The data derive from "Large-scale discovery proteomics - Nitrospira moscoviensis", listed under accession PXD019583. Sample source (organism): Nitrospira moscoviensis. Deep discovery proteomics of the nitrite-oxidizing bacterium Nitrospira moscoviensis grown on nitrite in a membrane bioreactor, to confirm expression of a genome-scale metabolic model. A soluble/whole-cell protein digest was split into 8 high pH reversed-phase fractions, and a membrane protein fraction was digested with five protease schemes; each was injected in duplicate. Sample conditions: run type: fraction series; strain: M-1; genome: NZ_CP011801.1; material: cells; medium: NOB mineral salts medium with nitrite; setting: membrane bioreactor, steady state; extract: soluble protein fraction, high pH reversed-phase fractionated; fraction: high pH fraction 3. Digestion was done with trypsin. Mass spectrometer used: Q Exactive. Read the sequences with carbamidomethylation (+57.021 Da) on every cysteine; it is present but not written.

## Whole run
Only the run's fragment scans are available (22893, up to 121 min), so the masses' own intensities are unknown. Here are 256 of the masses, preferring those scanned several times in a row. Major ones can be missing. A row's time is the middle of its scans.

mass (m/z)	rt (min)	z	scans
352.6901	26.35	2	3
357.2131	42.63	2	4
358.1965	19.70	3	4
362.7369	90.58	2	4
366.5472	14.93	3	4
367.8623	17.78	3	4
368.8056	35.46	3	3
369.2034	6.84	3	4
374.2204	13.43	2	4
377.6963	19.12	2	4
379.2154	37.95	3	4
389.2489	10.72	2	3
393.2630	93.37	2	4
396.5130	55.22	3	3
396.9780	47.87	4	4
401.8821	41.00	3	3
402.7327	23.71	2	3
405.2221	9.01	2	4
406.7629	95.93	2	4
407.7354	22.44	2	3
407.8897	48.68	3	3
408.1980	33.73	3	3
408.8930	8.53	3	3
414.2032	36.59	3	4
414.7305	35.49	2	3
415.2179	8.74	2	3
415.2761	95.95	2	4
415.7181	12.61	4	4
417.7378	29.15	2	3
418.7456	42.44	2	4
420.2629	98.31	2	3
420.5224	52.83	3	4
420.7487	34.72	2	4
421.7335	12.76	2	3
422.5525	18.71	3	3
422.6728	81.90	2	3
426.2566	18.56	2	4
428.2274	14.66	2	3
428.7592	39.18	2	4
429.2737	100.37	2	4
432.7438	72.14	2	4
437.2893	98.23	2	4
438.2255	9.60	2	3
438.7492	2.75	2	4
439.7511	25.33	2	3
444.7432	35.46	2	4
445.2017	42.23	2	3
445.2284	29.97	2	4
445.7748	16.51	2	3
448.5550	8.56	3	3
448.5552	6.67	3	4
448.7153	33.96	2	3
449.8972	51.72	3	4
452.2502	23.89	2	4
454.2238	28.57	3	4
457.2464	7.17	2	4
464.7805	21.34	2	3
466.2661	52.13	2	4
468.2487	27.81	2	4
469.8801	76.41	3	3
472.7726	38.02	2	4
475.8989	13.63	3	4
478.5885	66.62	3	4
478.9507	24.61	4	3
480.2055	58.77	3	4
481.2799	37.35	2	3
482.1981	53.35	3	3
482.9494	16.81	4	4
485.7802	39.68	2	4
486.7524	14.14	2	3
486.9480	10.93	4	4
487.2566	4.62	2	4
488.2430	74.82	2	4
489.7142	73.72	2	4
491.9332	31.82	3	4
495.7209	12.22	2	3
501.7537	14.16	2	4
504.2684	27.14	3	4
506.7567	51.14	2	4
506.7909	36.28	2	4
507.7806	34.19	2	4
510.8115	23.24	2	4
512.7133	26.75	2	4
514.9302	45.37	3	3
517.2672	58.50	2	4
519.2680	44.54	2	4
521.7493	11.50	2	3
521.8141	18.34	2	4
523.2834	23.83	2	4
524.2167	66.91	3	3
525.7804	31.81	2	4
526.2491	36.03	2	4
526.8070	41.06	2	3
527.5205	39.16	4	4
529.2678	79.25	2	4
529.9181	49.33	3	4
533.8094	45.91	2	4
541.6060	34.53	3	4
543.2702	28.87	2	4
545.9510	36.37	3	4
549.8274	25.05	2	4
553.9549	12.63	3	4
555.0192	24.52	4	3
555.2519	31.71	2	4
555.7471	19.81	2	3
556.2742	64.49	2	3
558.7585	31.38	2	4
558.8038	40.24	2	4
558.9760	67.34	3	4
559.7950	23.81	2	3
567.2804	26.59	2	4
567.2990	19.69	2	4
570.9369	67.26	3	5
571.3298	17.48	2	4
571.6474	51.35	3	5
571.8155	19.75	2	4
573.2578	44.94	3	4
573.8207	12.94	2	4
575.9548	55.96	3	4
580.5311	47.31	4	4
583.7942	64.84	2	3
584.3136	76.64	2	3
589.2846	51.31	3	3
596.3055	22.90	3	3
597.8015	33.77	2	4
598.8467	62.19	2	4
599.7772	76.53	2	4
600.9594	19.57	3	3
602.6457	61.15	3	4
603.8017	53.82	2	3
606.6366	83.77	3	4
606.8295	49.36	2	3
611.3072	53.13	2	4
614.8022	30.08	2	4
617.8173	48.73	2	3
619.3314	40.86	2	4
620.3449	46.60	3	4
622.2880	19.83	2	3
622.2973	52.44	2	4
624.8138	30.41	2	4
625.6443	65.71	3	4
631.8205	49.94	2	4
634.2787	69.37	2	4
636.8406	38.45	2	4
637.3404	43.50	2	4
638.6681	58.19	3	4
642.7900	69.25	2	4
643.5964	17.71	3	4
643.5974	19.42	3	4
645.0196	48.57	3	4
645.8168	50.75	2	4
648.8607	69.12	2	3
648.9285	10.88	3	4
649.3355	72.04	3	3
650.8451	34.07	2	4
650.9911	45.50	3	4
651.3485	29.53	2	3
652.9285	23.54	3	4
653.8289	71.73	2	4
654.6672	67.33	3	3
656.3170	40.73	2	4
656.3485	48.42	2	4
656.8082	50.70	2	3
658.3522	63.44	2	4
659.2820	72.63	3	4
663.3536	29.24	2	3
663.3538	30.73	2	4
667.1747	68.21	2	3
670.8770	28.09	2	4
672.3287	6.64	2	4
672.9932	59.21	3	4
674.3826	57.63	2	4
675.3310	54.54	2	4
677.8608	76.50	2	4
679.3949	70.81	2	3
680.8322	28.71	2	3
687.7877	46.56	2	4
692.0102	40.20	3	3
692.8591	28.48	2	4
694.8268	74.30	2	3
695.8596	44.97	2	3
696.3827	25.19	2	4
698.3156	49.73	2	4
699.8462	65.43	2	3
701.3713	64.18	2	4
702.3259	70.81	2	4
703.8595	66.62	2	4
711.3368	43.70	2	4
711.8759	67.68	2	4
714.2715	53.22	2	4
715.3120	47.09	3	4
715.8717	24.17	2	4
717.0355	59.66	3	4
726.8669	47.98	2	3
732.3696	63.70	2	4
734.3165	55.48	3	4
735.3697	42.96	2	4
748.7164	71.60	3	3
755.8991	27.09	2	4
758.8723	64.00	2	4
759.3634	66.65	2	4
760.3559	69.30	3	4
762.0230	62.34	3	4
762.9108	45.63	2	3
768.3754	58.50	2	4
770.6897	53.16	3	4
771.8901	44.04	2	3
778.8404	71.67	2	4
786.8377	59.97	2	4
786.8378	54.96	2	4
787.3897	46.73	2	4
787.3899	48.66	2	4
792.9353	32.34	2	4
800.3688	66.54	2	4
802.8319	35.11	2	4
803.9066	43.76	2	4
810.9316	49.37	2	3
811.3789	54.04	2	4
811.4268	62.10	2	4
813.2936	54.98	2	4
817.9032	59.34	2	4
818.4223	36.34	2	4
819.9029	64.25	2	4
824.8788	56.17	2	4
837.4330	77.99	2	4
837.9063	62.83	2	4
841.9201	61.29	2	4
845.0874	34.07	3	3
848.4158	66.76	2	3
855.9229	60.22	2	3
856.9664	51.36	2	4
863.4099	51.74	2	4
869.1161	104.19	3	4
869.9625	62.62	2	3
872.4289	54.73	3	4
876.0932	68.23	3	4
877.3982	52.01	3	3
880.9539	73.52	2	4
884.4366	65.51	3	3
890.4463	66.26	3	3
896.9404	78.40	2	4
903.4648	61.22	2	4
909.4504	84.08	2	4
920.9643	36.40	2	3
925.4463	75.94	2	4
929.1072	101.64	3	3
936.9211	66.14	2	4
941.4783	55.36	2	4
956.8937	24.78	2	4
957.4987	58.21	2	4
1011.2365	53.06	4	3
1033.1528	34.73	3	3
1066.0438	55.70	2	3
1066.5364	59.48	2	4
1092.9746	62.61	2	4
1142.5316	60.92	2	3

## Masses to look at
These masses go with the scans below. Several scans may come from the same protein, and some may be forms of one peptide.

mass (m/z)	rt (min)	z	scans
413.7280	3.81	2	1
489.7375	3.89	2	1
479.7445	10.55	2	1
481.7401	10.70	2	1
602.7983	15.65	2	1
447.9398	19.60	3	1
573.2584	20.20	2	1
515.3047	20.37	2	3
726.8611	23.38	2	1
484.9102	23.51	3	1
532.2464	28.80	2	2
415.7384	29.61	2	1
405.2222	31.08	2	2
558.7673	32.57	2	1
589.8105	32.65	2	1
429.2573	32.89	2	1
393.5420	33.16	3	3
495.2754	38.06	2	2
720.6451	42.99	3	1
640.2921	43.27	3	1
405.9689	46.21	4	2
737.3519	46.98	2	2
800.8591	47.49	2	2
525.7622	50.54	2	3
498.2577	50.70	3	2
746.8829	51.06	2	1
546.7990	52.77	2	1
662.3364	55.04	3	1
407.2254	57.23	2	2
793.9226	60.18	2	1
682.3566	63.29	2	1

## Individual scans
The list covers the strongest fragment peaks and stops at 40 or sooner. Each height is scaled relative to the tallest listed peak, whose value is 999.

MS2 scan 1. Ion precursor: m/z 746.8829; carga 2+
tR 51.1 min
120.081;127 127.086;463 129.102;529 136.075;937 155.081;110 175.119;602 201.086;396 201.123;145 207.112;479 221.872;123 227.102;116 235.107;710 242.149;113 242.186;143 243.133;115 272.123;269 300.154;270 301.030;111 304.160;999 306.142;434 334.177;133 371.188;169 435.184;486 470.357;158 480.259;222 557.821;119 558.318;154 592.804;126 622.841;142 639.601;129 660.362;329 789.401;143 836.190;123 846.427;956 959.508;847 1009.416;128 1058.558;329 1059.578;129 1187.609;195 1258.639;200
Best hit: YAAEVLGELKDER [0.99]
Protein: HEAT repeat domain-containing protein (NITMOv2_4495, A0A0K2GJ17)
Interpreted peaks: y2+ at 304.16 | y7+ at 846.43 | imm Y at 136.08 | y8+ at 959.51 | b2+ at 235.11 | y1+ at 175.12 | b4+ at 435.18 | a2+ at 207.11 | b3+ at 306.14 | internal AE at 201.09 | y5+ at 660.36 | internal AEV at 300.15 | internal AAE at 272.12 | y8++ at 480.26 | y11+ at 1258.64 | y10+ at 1187.61 | internal AAEV at 371.19 | y6+ at 789.40 | internal LK at 242.19 | internal EL at 243.13

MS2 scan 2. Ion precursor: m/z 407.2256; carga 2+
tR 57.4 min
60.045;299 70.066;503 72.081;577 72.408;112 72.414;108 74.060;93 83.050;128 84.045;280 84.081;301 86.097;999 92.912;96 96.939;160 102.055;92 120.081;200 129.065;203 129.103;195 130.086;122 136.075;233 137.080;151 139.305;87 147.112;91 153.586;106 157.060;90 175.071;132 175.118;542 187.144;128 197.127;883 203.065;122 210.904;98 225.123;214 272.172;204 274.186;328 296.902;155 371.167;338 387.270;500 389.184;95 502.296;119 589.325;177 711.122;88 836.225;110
Best hit: (pyro)-QISDLVR [0.99]
Protein: GatB/YqeY domain-containing protein (NITMOv2_1125, A0A0K2G9A9)
Interpreted peaks: imm L/I at 86.10 | a2+ at 197.13 | imm V at 72.08 | y1+ at 175.12 | y3+ at 387.27 | y2+ at 274.19 | imm S at 60.05 | a1+ at 84.05 | b2+ at 225.12 | y5+ at 589.33 | internal SD-CO at 175.07 | internal SD at 203.07 | y4+ at 502.30

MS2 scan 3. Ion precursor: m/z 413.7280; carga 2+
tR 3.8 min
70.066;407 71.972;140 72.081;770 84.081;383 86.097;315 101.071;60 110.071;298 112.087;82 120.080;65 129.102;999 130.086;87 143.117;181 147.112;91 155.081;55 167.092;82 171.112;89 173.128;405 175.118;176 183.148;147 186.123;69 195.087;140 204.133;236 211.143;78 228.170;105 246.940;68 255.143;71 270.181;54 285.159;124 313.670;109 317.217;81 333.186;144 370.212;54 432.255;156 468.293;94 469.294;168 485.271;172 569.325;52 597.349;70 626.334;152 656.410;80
Best hit: SLGHVGTR [0.99]
Protein: HEAT repeat domain-containing protein (NITMOv2_3656, A0A0K2GGG0)
Interpreted peaks: imm V at 72.08 | a2+ at 173.13 | imm L/I at 86.10 | imm H at 110.07 | y1+ at 175.12 | y4+ at 432.26 | y6+ at 626.33 | y3+ at 333.19 | y5++ at 285.16 | y6++ at 313.67 | imm R-NH3 at 112.09 | y7++ at 370.21

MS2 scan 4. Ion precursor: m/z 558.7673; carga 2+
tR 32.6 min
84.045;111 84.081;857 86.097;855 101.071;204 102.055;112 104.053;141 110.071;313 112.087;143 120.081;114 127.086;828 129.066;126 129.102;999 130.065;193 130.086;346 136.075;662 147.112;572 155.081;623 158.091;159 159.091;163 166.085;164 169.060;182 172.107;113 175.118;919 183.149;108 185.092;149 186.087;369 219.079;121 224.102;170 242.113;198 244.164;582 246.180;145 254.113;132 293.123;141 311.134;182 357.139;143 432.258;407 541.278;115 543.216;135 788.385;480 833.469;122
Best hit: GPSSPSGN(deam)WVK [0.95]
Protein: Uncharacterized protein (NITMOv2_2883, A0A0K2GEK4)
Interpreted peaks: y1-H2O+ at 129.10 | imm K-NH3 at 84.08 | a2+ at 127.09 | b2+ at 155.08 | y1+ at 147.11 | y7+ at 788.39 | y3+ at 432.26 | y1-NH3+ at 130.09 | b3+ at 242.11 | b4-H2O+ at 311.13 | b3-H2O+ at 224.10 | imm W at 159.09 | y2+ at 246.18 | internal PSGN(deam) at 357.14 | internal PSGN(deam)W at 543.22

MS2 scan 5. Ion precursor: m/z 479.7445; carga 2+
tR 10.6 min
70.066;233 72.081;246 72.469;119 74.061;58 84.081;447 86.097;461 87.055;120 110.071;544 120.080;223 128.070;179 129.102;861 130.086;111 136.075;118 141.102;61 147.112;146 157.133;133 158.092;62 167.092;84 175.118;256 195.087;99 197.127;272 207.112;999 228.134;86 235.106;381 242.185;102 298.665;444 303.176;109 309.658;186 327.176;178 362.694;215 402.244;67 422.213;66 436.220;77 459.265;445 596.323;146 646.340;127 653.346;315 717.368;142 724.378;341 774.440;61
Best hit: SFAGHGVGAR [0.99]
Protein: Putative HTH-type transcriptional regulator, rrf2 family (NITMOv2_0333, A0A0K2G719)
Interpreted peaks: a2+ at 207.11 | imm H at 110.07 | y5+ at 459.27 | y6++ at 298.67 | b2+ at 235.11 | y8+ at 724.38 | y7+ at 653.35 | y1+ at 175.12 | imm V at 72.08 | imm F at 120.08 | y8++ at 362.69 | y7++ at 327.18 | y6+ at 596.32 | y3+ at 303.18 | internal GH at 195.09 | internal VGA at 228.13 | internal GH-CO at 167.09 | y4+ at 402.24 | y1-NH3+ at 158.09

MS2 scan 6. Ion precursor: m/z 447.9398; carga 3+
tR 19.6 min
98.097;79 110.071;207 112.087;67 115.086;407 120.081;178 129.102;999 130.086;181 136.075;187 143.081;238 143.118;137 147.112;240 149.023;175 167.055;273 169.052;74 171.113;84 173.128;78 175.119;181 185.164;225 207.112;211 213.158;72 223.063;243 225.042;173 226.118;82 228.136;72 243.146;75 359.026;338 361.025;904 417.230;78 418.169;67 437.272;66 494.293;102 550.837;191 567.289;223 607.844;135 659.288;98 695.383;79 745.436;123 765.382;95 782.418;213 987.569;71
Best hit: AAVLNKEVELKK [0.99]
Protein: GatB/YqeY domain-containing protein (NITMOv2_1125, A0A0K2G9A9)
Interpreted peaks: y1-H2O+ at 129.10 | a2+ at 115.09 | y1+ at 147.11 | b2+ at 143.08 | y9++ at 550.84 | y1-NH3+ at 130.09 | y6+ at 745.44 | y8++ at 494.29 | y8+ at 987.57 | y7++ at 437.27

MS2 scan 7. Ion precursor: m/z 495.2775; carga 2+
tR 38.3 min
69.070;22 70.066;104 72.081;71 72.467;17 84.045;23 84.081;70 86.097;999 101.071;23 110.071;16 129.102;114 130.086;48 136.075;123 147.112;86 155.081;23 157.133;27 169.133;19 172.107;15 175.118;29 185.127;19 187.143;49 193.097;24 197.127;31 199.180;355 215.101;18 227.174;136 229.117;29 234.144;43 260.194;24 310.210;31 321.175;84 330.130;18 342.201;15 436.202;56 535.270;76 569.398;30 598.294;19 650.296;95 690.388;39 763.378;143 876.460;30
Best hit: ILIDVDSSK [0.99]
Protein: Uncharacterized protein (NITMOv2_2883, A0A0K2GEK4)
Interpreted peaks: imm L/I at 86.10 | a2+ at 199.18 | y7+ at 763.38 | b2+ at 227.17 | y1-H2O+ at 129.10 | y6+ at 650.30 | y1+ at 147.11 | y3+ at 321.18 | y5+ at 535.27 | imm V at 72.08 | imm K-NH3 at 84.08 | y4+ at 436.20 | y1-NH3+ at 130.09 | y2+ at 234.14 | y8+ at 876.46 | internal ID at 229.12 | internal DVD at 330.13 | internal DV at 215.10 | internal LID at 342.20

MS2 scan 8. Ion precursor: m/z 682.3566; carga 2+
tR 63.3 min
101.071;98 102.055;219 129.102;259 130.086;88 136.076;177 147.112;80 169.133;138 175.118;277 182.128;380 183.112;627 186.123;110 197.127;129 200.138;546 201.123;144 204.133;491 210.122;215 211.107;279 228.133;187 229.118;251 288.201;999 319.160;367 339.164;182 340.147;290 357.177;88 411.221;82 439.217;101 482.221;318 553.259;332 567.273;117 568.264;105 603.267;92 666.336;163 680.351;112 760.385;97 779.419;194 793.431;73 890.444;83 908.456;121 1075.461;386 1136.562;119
Best hit: QVEVELLAYDGK [0.99]
Protein: HEAT repeat domain-containing protein (NITMOv2_4495, A0A0K2GJ17)
Interpreted peaks: a2+ at 200.14 | y2+ at 204.13 | y3+ at 319.16 | y5+ at 553.26 | y4+ at 482.22 | b3-NH3+ at 340.15 | b2-NH3+ at 211.11 | y1-H2O+ at 129.10 | internal VE at 229.12 | imm E at 102.06 | b2-H2O+ at 210.12 | y7+ at 779.42 | b2+ at 228.13 | b3-H2O+ at 339.16 | imm Y at 136.08 | y6+ at 666.34 | internal VE-CO at 201.12 | y8+ at 908.46 | b5-H2O+ at 567.27 | b6-H2O+ at 680.35 | y2-H2O+ at 186.12 | b5-NH3+ at 568.26 | b4-NH3+ at 439.22 | a1+ at 101.07 | b3+ at 357.18 | y1-NH3+ at 130.09 | y1+ at 147.11

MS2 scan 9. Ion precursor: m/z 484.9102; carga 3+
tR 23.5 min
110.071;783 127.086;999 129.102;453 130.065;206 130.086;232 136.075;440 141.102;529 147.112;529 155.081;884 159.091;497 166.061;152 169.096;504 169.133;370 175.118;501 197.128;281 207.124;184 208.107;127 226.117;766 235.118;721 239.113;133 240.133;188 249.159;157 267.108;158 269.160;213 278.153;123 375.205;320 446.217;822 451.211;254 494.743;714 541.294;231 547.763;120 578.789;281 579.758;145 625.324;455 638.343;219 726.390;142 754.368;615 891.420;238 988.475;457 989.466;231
Best hit: GPAAPAPHETVYSR [0.99]
Protein: Cytochrome ubiquinol oxidase subunit I (NITMOv2_3650, A0A0K2GHF2)
Interpreted peaks: a2+ at 127.09 | b2+ at 155.08 | y7++ at 446.22 | imm H at 110.07 | b3+ at 226.12 | internal PH at 235.12 | y8++ at 494.74 | y6+ at 754.37 | internal PA-CO at 141.10 | internal PA at 169.10 | y1+ at 175.12 | y8+ at 988.48 | y5+ at 625.32 | imm Y at 136.08 | y10++ at 578.79 | y7+ at 891.42 | internal PAA at 240.13 | internal PH-CO at 207.12 | internal HE at 267.11 | internal HE-CO at 239.11 | b3-H2O+ at 208.11

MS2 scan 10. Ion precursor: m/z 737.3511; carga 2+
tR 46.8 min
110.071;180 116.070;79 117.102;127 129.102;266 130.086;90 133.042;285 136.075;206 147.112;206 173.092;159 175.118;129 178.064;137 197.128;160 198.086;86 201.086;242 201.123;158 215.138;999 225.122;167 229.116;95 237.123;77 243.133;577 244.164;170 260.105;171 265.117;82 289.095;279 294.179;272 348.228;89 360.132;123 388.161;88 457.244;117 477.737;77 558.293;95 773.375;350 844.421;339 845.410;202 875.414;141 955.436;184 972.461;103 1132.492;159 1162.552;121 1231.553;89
Best hit: EIVCQAGGTTYFK [0.99]
Protein: Uncharacterized protein (NITMOv2_2883, A0A0K2GEK4)
Interpreted peaks: a2+ at 215.14 | b2+ at 243.13 | y7+ at 773.38 | y8+ at 844.42 | imm C(cam) at 133.04 | internal CQ at 289.10 | y2+ at 294.18 | y1-H2O+ at 129.10 | imm Y at 136.08 | y1+ at 147.11 | y9-NH3+ at 955.44 | internal VC at 260.11 | b2-H2O+ at 225.12 | y10+ at 1132.49 | internal CQA at 360.13 | y3+ at 457.24 | y9+ at 972.46 | y4+ at 558.29 | y1-NH3+ at 130.09 | y11+ at 1231.55 | internal VCQ at 388.16 | internal TY at 265.12 | internal TY-CO at 237.12 | y9-H2O++ at 477.74

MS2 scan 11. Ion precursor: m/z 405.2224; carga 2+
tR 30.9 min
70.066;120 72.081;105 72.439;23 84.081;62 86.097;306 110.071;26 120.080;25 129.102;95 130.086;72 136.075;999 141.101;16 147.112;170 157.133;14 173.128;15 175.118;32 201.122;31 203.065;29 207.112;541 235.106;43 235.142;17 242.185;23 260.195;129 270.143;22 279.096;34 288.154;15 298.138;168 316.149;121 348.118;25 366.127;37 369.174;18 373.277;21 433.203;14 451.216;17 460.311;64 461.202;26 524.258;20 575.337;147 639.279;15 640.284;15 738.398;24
Best hit: AYDSLIK [0.99]
Protein: HEAT repeat domain-containing protein (NITMOv2_4495, A0A0K2GJ17)
Interpreted peaks: imm Y at 136.08 | a2+ at 207.11 | imm L/I at 86.10 | y1+ at 147.11 | internal DSL-H2O at 298.14 | y5+ at 575.34 | y2+ at 260.20 | internal DSL at 316.15 | y1-H2O+ at 129.10 | y1-NH3+ at 130.09 | y4+ at 460.31 | imm K-NH3 at 84.08 | b2+ at 235.11 | internal YDS at 366.13 | internal YD at 279.10 | internal SL at 201.12 | internal DS at 203.07 | internal YDS-H2O at 348.12 | y6+ at 738.40 | y2-H2O+ at 242.19 | y3+ at 373.28 | internal SL-CO at 173.13

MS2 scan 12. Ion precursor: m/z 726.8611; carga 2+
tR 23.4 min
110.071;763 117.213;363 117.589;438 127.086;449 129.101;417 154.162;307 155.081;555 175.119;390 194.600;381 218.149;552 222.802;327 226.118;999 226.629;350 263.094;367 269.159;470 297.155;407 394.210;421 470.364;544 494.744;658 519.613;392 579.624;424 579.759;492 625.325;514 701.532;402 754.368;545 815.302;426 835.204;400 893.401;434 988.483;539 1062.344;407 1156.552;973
The same neutral mass as scan 9, at another charge and at about the same time. Recurring here: that scan's b2+, b3+, y1+, y5+, y6+, y8+ and y8++.
Best hit: GPAAPAPHETVYSR [0.99]
Protein: Cytochrome ubiquinol oxidase subunit I (NITMOv2_3650, A0A0K2GHF2)
Interpreted peaks: b3+ at 226.12 | y10+ at 1156.55 | imm H at 110.07 | y8++ at 494.74 | b2+ at 155.08 | y6+ at 754.37 | y8+ at 988.48 | y5+ at 625.33 | a4+ at 269.16 | a2+ at 127.09 | b5+ at 394.21 | b4+ at 297.16 | y1+ at 175.12

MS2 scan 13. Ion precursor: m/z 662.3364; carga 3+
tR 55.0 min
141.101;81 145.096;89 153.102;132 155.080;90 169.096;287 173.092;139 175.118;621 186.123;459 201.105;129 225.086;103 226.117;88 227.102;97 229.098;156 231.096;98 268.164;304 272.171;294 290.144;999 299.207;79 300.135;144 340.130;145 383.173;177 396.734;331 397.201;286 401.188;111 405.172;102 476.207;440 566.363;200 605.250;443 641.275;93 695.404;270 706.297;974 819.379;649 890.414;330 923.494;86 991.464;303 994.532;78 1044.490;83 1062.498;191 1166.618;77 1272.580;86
Best hit: IGKPAVEPMATALTEADDR [0.99]
Protein: HEAT repeat domain-containing protein (NITMOv2_4495, A0A0K2GJ17)
Interpreted peaks: y2+ at 290.14 | y6+ at 706.30 | y7+ at 819.38 | y1+ at 175.12 | internal GK at 186.12 | y5+ at 605.25 | y4+ at 476.21 | b8++ at 396.73 | y8+ at 890.41 | internal PAV at 268.16 | y9+ at 991.46 | internal PA at 169.10 | b7+ at 695.40 | b6+ at 566.36 | y10+ at 1062.50 | internal PM at 229.10 | internal PMA at 300.14 | internal AT at 173.09 | b2-H2O+ at 153.10 | internal PM-CO at 201.11 | y7-H2O++ at 401.19 | y3+ at 405.17 | internal TE at 231.10 | internal EP at 227.10 | internal AT-H2O at 155.08 | internal AT-CO at 145.10 | y12-H2O+ at 1272.58 | b9+ at 923.49 | y10-H2O+ at 1044.49 | b3-H2O++ at 141.10 | b3+ at 299.21 | b10+ at 994.53 | b12+ at 1166.62

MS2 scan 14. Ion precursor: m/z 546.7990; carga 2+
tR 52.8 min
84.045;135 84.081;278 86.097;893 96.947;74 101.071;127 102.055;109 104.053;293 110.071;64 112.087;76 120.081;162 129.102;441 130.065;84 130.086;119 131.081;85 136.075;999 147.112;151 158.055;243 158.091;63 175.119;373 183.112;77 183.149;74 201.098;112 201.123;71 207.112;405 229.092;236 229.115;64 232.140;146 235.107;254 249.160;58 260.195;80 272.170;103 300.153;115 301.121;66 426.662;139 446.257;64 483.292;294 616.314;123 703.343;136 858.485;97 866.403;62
Relative to scan 1, the neutral mass is about 400.17 Da lighter. Shared peaks include that scan's b2+. Moved by the same mass: scan 1's y5+ to 260.20 (y2+ here), y7+ to 446.26 (y4+ here), y11+ to 858.49 (y8+ here).
Best hit: YAAEVLGELK [0.90]
Protein: HEAT repeat domain-containing protein (NITMOv2_4495, A0A0K2GJ17)
Interpreted peaks: imm Y at 136.08 | imm L/I at 86.10 | y1-H2O+ at 129.10 | a2+ at 207.11 | imm K-NH3 at 84.08 | b2+ at 235.11 | y1+ at 147.11 | imm E-H2O at 84.05 | y1-NH3+ at 130.09 | internal AEV at 300.15 | imm E at 102.06 | y8+ at 858.49 | y2+ at 260.20 | internal EV-CO at 201.12 | y4+ at 446.26 | internal EV at 229.12

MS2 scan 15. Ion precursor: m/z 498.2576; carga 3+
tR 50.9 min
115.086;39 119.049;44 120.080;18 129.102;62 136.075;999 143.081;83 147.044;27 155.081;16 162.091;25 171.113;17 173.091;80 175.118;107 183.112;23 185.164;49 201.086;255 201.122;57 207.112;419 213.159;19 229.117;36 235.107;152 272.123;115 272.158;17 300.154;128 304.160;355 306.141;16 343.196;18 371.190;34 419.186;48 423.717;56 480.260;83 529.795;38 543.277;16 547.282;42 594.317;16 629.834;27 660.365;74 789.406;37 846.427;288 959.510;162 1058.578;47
Same neutral mass as scan 1, in a different charge state and at about the same time. Recurring here: that scan's b3+, y1+, y2+, y5+, y6+, y7+, y8+ and y8++.
Best hit: YAAEVLGELKDER [0.99]
Protein: HEAT repeat domain-containing protein (NITMOv2_4495, A0A0K2GJ17)
Interpreted peaks: imm Y at 136.08 | a2+ at 207.11 | y2+ at 304.16 | y7+ at 846.43 | internal AE at 201.09 | y8+ at 959.51 | b2+ at 235.11 | internal AEV at 300.15 | internal AAE at 272.12 | y1+ at 175.12 | y8++ at 480.26 | internal AA at 143.08 | internal AE-CO at 173.09 | y5+ at 660.37 | internal EV-CO at 201.12 | y7++ at 423.72 | internal VL-CO at 185.16 | y3+ at 419.19 | y9+ at 1058.58 | y4+ at 547.28 | internal AA-CO at 115.09 | y9++ at 529.80 | y6+ at 789.41 | internal EV at 229.12 | internal AAEV at 371.19 | y11++ at 629.83 | internal VL at 213.16 | internal LG at 171.11 | b3+ at 306.14 | y10++ at 594.32

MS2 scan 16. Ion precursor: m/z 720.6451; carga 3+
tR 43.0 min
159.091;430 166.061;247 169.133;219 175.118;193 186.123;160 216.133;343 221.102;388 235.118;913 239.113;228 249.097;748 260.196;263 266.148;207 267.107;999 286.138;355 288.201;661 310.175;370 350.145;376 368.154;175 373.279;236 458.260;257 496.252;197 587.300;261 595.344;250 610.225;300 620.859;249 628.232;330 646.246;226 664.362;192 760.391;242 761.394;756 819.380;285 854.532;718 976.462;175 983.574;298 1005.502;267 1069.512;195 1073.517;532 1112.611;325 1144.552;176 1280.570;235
Best hit: EHTYDPHTDDSTPPAWYK [0.90]
Protein: Uncharacterized protein (NITMOv2_2883, A0A0K2GEK4)
Interpreted peaks: b2+ at 267.11 | y6+ at 761.39 | b2-H2O+ at 249.10 | imm W at 159.09 | b3-H2O+ at 350.15 | y2+ at 310.18 | internal STP at 286.14 | b5-H2O+ at 628.23 | y11+ at 1280.57 | a2+ at 239.11 | b5+ at 646.25 | internal PPA at 266.15 | y3+ at 496.25 | b3+ at 368.15

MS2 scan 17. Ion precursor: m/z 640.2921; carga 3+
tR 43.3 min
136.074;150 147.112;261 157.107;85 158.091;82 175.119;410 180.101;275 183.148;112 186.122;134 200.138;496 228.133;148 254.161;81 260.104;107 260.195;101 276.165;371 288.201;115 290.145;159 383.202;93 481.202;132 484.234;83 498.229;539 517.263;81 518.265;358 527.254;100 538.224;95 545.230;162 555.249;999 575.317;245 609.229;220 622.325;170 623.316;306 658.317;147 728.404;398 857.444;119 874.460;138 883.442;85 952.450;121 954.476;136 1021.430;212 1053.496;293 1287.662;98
Best hit: WLRPSEGGANELGM(ox)DDR [0.90]
Protein: Uncharacterized protein (NITMOv2_2883, A0A0K2GEK4)
Interpreted peaks: y1+ at 175.12 | y5+ at 609.23 | y5-CH4SO+ at 545.23 | y2+ at 290.15 | y6-CH4SO+ at 658.32 | b9+ at 954.48 | y10-H2O++ at 538.22 | y1-H2O+ at 157.11 | b8+ at 883.44 | y1-NH3+ at 158.09

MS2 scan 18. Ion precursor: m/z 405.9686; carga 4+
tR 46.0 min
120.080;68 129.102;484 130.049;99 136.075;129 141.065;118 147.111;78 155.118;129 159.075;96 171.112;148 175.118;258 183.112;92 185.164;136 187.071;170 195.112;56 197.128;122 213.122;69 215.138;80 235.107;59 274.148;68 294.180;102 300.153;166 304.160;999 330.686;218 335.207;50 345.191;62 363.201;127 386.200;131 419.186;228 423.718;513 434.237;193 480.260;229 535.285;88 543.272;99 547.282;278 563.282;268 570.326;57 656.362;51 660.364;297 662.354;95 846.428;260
Compared with scan 1, this peptide measures about 128.09 Da heavier. The peaks in common include scan 1's y1+, y2+, y5+, y7+ and y8++. Shifted by that mass: scan 1's b2+ to 363.20 (b3+ here), b3+ to 434.24 (b4+ here), b4+ to 563.28 (b5+ here).
Best hit: KYAAEVLGELKDER [0.99]
Protein: HEAT repeat domain-containing protein (NITMOv2_4495, A0A0K2GJ17)
Interpreted peaks: y2+ at 304.16 | y7++ at 423.72 | y5+ at 660.36 | y4+ at 547.28 | b5+ at 563.28 | y7+ at 846.43 | y1+ at 175.12 | y8++ at 480.26 | y3+ at 419.19 | y5++ at 330.69 | b4+ at 434.24 | internal GE at 187.07 | internal AEV at 300.15 | internal LG at 171.11 | y6-H2O++ at 386.20 | imm Y at 136.08 | b3+ at 363.20 | internal GE-CO at 159.08 | b6+ at 662.35 | a5+ at 535.29 | y4++ at 274.15 | b3-H2O+ at 345.19 | internal YA at 235.11 | a3+ at 335.21

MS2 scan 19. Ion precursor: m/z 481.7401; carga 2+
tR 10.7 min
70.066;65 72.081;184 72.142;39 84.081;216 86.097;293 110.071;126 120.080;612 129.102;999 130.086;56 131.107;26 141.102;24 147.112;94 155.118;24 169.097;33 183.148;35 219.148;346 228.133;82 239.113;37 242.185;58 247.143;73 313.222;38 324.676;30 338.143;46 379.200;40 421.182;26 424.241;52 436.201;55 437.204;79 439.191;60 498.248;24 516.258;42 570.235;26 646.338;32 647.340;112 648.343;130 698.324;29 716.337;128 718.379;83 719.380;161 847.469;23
Best hit: FVAEHTMK [0.99]
Protein: UDP-glucose/GDP-mannose dehydrogenase family protein (NITMOv2_3370, A0A0K2GGL3)
Interpreted peaks: y1-H2O+ at 129.10 | imm F at 120.08 | a2+ at 219.15 | imm K-NH3 at 84.08 | imm V at 72.08 | y6+ at 716.34 | imm H at 110.07 | y1+ at 147.11 | b2+ at 247.14 | internal AEHT at 439.19 | y1-NH3+ at 130.09 | internal AEH at 338.14 | y4+ at 516.26 | y3+ at 379.20 | y6-H2O+ at 698.32 | y4-H2O+ at 498.25

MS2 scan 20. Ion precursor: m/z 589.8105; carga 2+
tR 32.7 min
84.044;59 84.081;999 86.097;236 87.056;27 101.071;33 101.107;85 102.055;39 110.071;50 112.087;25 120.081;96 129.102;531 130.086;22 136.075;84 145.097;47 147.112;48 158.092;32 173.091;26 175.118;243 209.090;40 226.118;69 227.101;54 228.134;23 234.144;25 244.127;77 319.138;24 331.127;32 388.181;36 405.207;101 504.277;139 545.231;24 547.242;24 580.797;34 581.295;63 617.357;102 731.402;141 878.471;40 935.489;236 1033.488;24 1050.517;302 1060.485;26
Best hit: KDGFNLVTER [0.99]
Protein: HEAT repeat domain-containing protein (NITMOv2_4495, A0A0K2GJ17)
Interpreted peaks: imm K-NH3 at 84.08 | y9+ at 1050.52 | y1+ at 175.12 | y8+ at 935.49 | imm L/I at 86.10 | y6+ at 731.40 | y4+ at 504.28 | y5+ at 617.36 | y3+ at 405.21 | imm F at 120.08 | a1+ at 101.11 | b2+ at 244.13 | b2-H2O+ at 226.12 | precursor-NH3++ at 581.30 | imm E-H2O at 84.04 | b2-NH3+ at 227.10 | y7+ at 878.47 | imm E at 102.06 | y3-NH3+ at 388.18 | y1-NH3+ at 158.09 | imm N at 87.06 | imm R-NH3 at 112.09 | y9-NH3+ at 1033.49 | internal GFN at 319.14 | b5-NH3+ at 545.23 | internal NL at 228.13

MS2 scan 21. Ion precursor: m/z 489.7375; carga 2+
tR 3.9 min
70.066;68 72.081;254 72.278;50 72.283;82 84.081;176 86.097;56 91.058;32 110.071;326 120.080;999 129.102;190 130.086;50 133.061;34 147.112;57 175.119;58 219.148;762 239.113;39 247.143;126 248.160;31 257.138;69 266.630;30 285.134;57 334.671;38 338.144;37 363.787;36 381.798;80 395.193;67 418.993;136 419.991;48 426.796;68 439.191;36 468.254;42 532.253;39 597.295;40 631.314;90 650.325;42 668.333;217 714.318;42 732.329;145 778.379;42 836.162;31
Against scan 19, this peptide measures about 15.99 Da heavier. Shared peaks include scan 19's b2+ and y1+. Shifted by that mass: scan 19's y3+ to 395.19, y4+ to 532.25, y6+ to 732.33.
Best hit: FVAEHTM(ox)K [0.99]
Protein: UDP-glucose/GDP-mannose dehydrogenase family protein (NITMOv2_3370, A0A0K2GGL3)
Interpreted peaks: imm F at 120.08 | a2+ at 219.15 | imm H at 110.07 | imm V at 72.08 | y6-CH4SO+ at 668.33 | y1-H2O+ at 129.10 | imm K-NH3 at 84.08 | y6+ at 732.33 | b2+ at 247.14 | y3+ at 395.19 | y1+ at 147.11 | y1-NH3+ at 130.09 | y4-CH4SO+ at 468.25 | y6-H2O+ at 714.32 | y5-CH4SO+ at 597.30 | internal HT at 239.11 | y4+ at 532.25 | internal AEH at 338.14 | internal AEHT at 439.19 | y4++ at 266.63

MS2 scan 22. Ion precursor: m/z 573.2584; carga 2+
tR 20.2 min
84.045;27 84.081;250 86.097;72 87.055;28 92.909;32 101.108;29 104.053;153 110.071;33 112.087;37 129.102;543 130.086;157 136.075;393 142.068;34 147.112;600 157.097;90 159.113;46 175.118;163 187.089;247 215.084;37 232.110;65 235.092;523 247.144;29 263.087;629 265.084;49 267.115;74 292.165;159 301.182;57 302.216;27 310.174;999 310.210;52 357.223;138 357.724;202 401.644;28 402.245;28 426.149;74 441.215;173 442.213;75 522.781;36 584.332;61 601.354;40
Best hit: no reliable match

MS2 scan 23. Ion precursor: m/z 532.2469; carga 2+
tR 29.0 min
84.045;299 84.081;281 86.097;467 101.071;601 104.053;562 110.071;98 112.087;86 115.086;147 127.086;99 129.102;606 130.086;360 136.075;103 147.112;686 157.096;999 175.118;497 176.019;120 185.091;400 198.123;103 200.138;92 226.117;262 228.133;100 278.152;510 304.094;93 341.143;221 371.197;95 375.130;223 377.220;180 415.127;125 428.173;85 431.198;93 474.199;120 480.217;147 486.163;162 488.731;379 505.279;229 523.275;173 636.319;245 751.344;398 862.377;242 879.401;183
Best hit: SPQDMGAVMK [0.99]
Protein: GatB/YqeY domain-containing protein (NITMOv2_1125, A0A0K2G9A9)
Interpreted peaks: a2+ at 157.10 | y1+ at 147.11 | y1-H2O+ at 129.10 | imm Q at 101.07 | imm M at 104.05 | y2+ at 278.15 | b2+ at 185.09 | y7+ at 751.34 | y9++ at 488.73 | y1-NH3+ at 130.09 | imm Q-NH3 at 84.05 | imm K-NH3 at 84.08 | internal PQ at 226.12 | y6+ at 636.32 | y8-NH3+ at 862.38 | y5+ at 505.28 | internal QDM at 375.13 | internal PQD at 341.14 | y8+ at 879.40 | y3+ at 377.22 | y9-NH3++ at 480.22 | internal PQ-CO at 198.12 | internal GAV at 228.13 | internal DMG at 304.09 | y8-H2O++ at 431.20 | b4+ at 428.17

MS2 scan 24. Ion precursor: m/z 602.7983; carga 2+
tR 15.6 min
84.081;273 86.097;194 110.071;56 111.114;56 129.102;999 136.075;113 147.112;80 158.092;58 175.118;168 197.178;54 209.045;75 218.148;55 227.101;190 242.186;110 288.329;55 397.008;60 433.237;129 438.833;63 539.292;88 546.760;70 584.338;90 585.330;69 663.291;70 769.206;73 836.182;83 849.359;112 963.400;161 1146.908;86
Best hit: LKNWDDTNAK [0.99]
Protein: Uncharacterized protein (NITMOv2_2883, A0A0K2GEK4)
Interpreted peaks: y1-H2O+ at 129.10 | imm K-NH3 at 84.08 | imm L/I at 86.10 | y8+ at 963.40 | y4+ at 433.24 | y7+ at 849.36 | b2+ at 242.19 | y1+ at 147.11 | y6+ at 663.29 | y2+ at 218.15

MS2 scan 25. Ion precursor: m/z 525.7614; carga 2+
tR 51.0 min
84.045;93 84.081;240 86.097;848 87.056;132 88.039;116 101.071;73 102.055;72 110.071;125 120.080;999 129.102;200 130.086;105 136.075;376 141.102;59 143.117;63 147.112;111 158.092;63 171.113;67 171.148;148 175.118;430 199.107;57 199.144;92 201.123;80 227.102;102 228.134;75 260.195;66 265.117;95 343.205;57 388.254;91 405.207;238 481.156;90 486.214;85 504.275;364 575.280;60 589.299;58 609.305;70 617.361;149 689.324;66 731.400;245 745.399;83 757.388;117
Compared with scan 20, the neutral mass is about 128.10 Da lighter. The peaks in common include scan 20's y1+, y3+, y4+, y5+ and y6+.
Best hit: DGFNLVTER [0.99]
Protein: HEAT repeat domain-containing protein (NITMOv2_4495, A0A0K2GJ17)
Interpreted peaks: imm F at 120.08 | imm L/I at 86.10 | y1+ at 175.12 | y4+ at 504.28 | y6+ at 731.40 | y3+ at 405.21 | y5+ at 617.36 | imm N at 87.06 | a1+ at 88.04 | imm E-H2O at 84.05 | internal VT at 201.12 | internal NL at 228.13 | imm E at 102.06 | y1-NH3+ at 158.09

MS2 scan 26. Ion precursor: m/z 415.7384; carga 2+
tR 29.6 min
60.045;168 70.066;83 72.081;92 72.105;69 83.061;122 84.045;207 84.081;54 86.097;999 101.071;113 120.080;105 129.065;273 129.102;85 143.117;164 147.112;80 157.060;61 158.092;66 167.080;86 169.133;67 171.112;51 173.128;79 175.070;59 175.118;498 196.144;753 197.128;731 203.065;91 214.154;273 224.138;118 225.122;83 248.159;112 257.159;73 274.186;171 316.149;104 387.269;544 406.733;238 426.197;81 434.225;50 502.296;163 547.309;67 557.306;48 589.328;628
Against scan 2, this peptide measures about 17.03 Da heavier. The peaks in common include that scan's y1+, y2+, y3+, y4+ and y5+.
Best hit: QISDLVR [0.99]
Protein: GatB/YqeY domain-containing protein (NITMOv2_1125, A0A0K2G9A9)
Interpreted peaks: imm L/I at 86.10 | y5+ at 589.33 | y3+ at 387.27 | y1+ at 175.12 | a2+ at 214.15 | precursor-H2O++ at 406.73 | imm Q-NH3 at 84.05 | y2+ at 274.19 | imm S at 60.05 | y4+ at 502.30 | b2-H2O+ at 224.14 | a1+ at 101.07 | internal ISD at 316.15 | imm V at 72.08 | internal SD at 203.07 | b2-NH3+ at 225.12 | b4-H2O+ at 426.20 | y2-NH3+ at 257.16 | y1-NH3+ at 158.09 | internal SD-CO at 175.07

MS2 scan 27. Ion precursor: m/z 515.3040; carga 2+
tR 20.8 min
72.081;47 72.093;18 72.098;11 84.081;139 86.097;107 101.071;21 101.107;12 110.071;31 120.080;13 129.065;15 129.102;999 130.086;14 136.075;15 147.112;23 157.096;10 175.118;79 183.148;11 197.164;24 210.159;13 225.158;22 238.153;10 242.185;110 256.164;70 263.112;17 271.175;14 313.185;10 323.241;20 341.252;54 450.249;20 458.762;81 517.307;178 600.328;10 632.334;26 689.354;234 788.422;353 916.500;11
Best hit: LKVGDGATIR [0.99]
Protein: HEAT repeat domain-containing protein (NITMOv2_4495, A0A0K2GJ17)
Interpreted peaks: internal VG-CO at 129.10 | y8+ at 788.42 | y7+ at 689.35 | y5+ at 517.31 | imm K-NH3 at 84.08 | b2+ at 242.19 | imm L/I at 86.10 | y9++ at 458.76 | y1+ at 175.12 | b3+ at 341.25 | imm V at 72.08 | y6+ at 632.33 | b2-NH3+ at 225.16 | internal GA-CO at 101.07 | b3-H2O+ at 323.24 | y9-NH3++ at 450.25 | internal GA at 129.07 | y2-NH3+ at 271.18 | imm K at 101.11 | internal VG at 157.10

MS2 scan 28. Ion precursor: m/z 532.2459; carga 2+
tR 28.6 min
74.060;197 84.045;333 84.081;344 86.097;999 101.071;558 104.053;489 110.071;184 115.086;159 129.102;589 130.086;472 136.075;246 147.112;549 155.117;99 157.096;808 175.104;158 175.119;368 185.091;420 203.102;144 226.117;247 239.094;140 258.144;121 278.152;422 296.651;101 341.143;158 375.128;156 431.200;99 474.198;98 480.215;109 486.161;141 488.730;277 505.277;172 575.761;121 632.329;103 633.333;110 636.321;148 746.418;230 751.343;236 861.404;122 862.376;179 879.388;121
Same precursor as scan 23 and at about the same time. The peaks in common include scan 23's b2+, y1+, y2+, y5+, y6+, y7+ and y9++.
Best hit: SPQDMGAVMK [0.99]
Protein: GatB/YqeY domain-containing protein (NITMOv2_1125, A0A0K2G9A9)
Interpreted peaks: a2+ at 157.10 | y1-H2O+ at 129.10 | imm Q at 101.07 | y1+ at 147.11 | imm M at 104.05 | y1-NH3+ at 130.09 | y2+ at 278.15 | b2+ at 185.09 | imm K-NH3 at 84.08 | imm Q-NH3 at 84.05 | y9++ at 488.73 | internal PQ at 226.12 | y7+ at 751.34 | y8-NH3+ at 862.38 | y5+ at 505.28 | internal PQD at 341.14 | internal QDM at 375.13 | y6+ at 636.32 | y9-NH3++ at 480.22 | y8-H2O++ at 431.20

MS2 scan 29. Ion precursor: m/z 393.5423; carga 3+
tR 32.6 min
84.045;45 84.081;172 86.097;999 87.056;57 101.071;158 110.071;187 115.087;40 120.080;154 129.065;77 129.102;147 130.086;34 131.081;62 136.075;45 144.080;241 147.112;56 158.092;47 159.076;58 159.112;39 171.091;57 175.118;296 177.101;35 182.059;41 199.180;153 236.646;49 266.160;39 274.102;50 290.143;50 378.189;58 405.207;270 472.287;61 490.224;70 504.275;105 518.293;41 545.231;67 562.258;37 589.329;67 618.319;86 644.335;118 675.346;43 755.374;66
The same neutral mass as scan 20, in a different charge state and at about the same time. Shared peaks include scan 20's y1+, y3+ and y4+.
Best hit: KDGFNLVTER [0.90]
Protein: HEAT repeat domain-containing protein (NITMOv2_4495, A0A0K2GJ17)
Interpreted peaks: imm L/I at 86.10 | y1+ at 175.12 | y3+ at 405.21 | imm K-NH3 at 84.08 | imm F at 120.08 | y4+ at 504.28 | b5-NH3+ at 545.23 | imm N at 87.06 | y1-NH3+ at 158.09 | imm E-H2O at 84.05 | b6+ at 675.35 | b5+ at 562.26

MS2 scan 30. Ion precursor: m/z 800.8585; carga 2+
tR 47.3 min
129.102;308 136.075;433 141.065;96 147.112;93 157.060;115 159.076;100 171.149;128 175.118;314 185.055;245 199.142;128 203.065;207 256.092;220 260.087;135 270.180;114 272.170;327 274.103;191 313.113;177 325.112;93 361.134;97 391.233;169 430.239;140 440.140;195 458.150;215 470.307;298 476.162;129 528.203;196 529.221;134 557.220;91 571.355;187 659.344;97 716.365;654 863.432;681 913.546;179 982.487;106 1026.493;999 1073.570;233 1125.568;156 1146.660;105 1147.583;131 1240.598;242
Best hit: SDGTDVYFGTQGTPR [0.99]
Protein: Cytochrome ubiquinol oxidase subunit I (NITMOv2_3650, A0A0K2GHF2)
Interpreted peaks: y9+ at 1026.49 | y8+ at 863.43 | y7+ at 716.37 | imm Y at 136.08 | y2+ at 272.17 | y1+ at 175.12 | b2-H2O+ at 185.06 | y11+ at 1240.60 | internal DGT-H2O at 256.09 | b5-H2O+ at 458.15 | b2+ at 203.07 | internal DGT at 274.10 | y10+ at 1125.57 | y4+ at 430.24 | b3+ at 260.09 | b5+ at 476.16 | internal GT at 159.08 | b4+ at 361.13 | y6+ at 659.34 | internal GT-H2O at 141.07 | b6-H2O+ at 557.22

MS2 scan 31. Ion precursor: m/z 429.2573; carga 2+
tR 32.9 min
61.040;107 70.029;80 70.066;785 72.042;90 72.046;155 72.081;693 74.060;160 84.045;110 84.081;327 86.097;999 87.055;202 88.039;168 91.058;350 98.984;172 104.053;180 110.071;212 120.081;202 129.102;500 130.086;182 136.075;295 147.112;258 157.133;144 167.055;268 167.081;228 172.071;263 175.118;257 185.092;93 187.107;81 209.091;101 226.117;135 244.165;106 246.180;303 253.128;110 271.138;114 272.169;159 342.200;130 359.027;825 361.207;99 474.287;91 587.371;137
Best hit: NGVLIDVK [0.99]
Protein: UDP-glucose/GDP-mannose dehydrogenase family protein (NITMOv2_3370, A0A0K2GGL3)
Interpreted peaks: imm L/I at 86.10 | imm V at 72.08 | y1-H2O+ at 129.10 | imm K-NH3 at 84.08 | y2+ at 246.18 | b2+ at 172.07 | y1+ at 147.11 | a1+ at 87.06 | y1-NH3+ at 130.09 | imm D at 88.04 | y5+ at 587.37 | internal LID at 342.20 | b3+ at 271.14 | b3-H2O+ at 253.13 | y3+ at 361.21 | y4+ at 474.29

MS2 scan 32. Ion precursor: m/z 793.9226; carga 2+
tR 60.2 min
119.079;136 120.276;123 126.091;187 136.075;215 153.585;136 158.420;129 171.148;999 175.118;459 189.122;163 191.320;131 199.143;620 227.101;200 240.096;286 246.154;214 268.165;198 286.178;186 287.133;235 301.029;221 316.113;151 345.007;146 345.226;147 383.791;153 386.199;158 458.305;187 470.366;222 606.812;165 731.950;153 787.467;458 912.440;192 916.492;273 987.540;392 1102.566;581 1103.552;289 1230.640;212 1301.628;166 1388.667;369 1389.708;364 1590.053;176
Best hit: VVSAQDAESLEIVAR [0.99]
Protein: UDP-glucose/GDP-mannose dehydrogenase family protein (NITMOv2_3370, A0A0K2GGL3)
Interpreted peaks: a2+ at 171.15 | b2+ at 199.14 | y10+ at 1102.57 | y1+ at 175.12 | y7+ at 787.47 | y9+ at 987.54 | y8+ at 916.49 | internal SAQ at 287.13 | y2+ at 246.15 | y11+ at 1230.64 | b3-H2O+ at 268.17 | y4+ at 458.31 | b3+ at 286.18 | y11-H2O++ at 606.81 | internal VSAQ at 386.20 | internal DAE at 316.11 | y3+ at 345.23

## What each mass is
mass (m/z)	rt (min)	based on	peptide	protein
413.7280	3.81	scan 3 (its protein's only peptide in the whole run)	SLGHVGTR	HEAT repeat domain-containing protein (A0A0K2GGG0) (rests on one peptide)
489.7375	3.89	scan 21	FVAEHTM(ox)K	UDP-glucose/GDP-mannose dehydrogenase family protein (A0A0K2GGL3)
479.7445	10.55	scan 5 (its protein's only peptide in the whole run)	SFAGHGVGAR	Putative HTH-type transcriptional regulator, rrf2 family (A0A0K2G719) (rests on one peptide)
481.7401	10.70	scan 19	FVAEHTMK	UDP-glucose/GDP-mannose dehydrogenase family protein (A0A0K2GGL3)
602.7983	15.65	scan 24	LKNWDDTNAK	Uncharacterized protein (A0A0K2GEK4)
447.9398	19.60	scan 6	AAVLNKEVELKK	GatB/YqeY domain-containing protein (A0A0K2G9A9)
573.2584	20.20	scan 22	unknown	-
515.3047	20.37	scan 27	LKVGDGATIR	HEAT repeat domain-containing protein (A0A0K2GJ17)
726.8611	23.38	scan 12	GPAAPAPHETVYSR	Cytochrome ubiquinol oxidase subunit I (A0A0K2GHF2)
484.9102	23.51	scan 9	GPAAPAPHETVYSR	Cytochrome ubiquinol oxidase subunit I (A0A0K2GHF2)
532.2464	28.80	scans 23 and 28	SPQDMGAVMK	GatB/YqeY domain-containing protein (A0A0K2G9A9)
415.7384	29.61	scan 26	QISDLVR	GatB/YqeY domain-containing protein (A0A0K2G9A9)
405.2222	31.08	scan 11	AYDSLIK	HEAT repeat domain-containing protein (A0A0K2GJ17)
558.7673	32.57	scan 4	GPSSPSGN(deam)WVK	Uncharacterized protein (A0A0K2GEK4)
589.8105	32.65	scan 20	KDGFNLVTER	HEAT repeat domain-containing protein (A0A0K2GJ17)
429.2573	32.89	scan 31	NGVLIDVK	UDP-glucose/GDP-mannose dehydrogenase family protein (A0A0K2GGL3)
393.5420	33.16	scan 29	KDGFNLVTER	HEAT repeat domain-containing protein (A0A0K2GJ17)
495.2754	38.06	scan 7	ILIDVDSSK	Uncharacterized protein (A0A0K2GEK4)
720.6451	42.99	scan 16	EHTYDPHTDDSTPPAWYK	Uncharacterized protein (A0A0K2GEK4)
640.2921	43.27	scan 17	WLRPSEGGANELGM(ox)DDR	Uncharacterized protein (A0A0K2GEK4)
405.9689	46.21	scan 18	KYAAEVLGELKDER	HEAT repeat domain-containing protein (A0A0K2GJ17)
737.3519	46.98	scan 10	EIVCQAGGTTYFK	Uncharacterized protein (A0A0K2GEK4)
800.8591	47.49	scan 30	SDGTDVYFGTQGTPR	Cytochrome ubiquinol oxidase subunit I (A0A0K2GHF2)
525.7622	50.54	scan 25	DGFNLVTER	HEAT repeat domain-containing protein (A0A0K2GJ17)
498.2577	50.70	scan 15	YAAEVLGELKDER	HEAT repeat domain-containing protein (A0A0K2GJ17)
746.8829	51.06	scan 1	YAAEVLGELKDER	HEAT repeat domain-containing protein (A0A0K2GJ17)
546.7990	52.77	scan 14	YAAEVLGELK	HEAT repeat domain-containing protein (A0A0K2GJ17)
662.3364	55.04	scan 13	IGKPAVEPMATALTEADDR	HEAT repeat domain-containing protein (A0A0K2GJ17)
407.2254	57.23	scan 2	(pyro)-QISDLVR	GatB/YqeY domain-containing protein (A0A0K2G9A9)
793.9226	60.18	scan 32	VVSAQDAESLEIVAR	UDP-glucose/GDP-mannose dehydrogenase family protein (A0A0K2GGL3)
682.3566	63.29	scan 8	QVEVELLAYDGK	HEAT repeat domain-containing protein (A0A0K2GJ17)

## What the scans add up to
- Scans 1, 8, 11, 13, 14, 15, 18, 20, 25, 27 and 29: 9 peptides of HEAT repeat domain-containing protein (NITMOv2_4495, A0A0K2GJ17). These scans cover residues 20-29, 39-50, 67-76, 117-130, 150-156 and 187-205 of its 235 residues.
- Scans 2, 6, 23, 26 and 28: 3 peptides of GatB/YqeY domain-containing protein (NITMOv2_1125, A0A0K2G9A9). These scans cover residues 31-42, 114-123 and 138-144 of its 149 residues.
- Scans 4, 7, 10, 16, 17 and 24: 6 peptides of Uncharacterized protein (NITMOv2_2883, A0A0K2GEK4). These scans cover residues 63-85, 88-96, 127-144, 154-164 and 209-225 of its 388 residues.
- Scans 9, 12 and 30: 2 peptides of Cytochrome ubiquinol oxidase subunit I (NITMOv2_3650, A0A0K2GHF2). These scans cover residues 27-55 of its 613 residues.
- Scans 19, 21, 31 and 32: 3 peptides of UDP-glucose/GDP-mannose dehydrogenase family protein (NITMOv2_3370, A0A0K2GGL3). These scans cover residues 170-184, 295-302 and 407-414 of its 431 residues.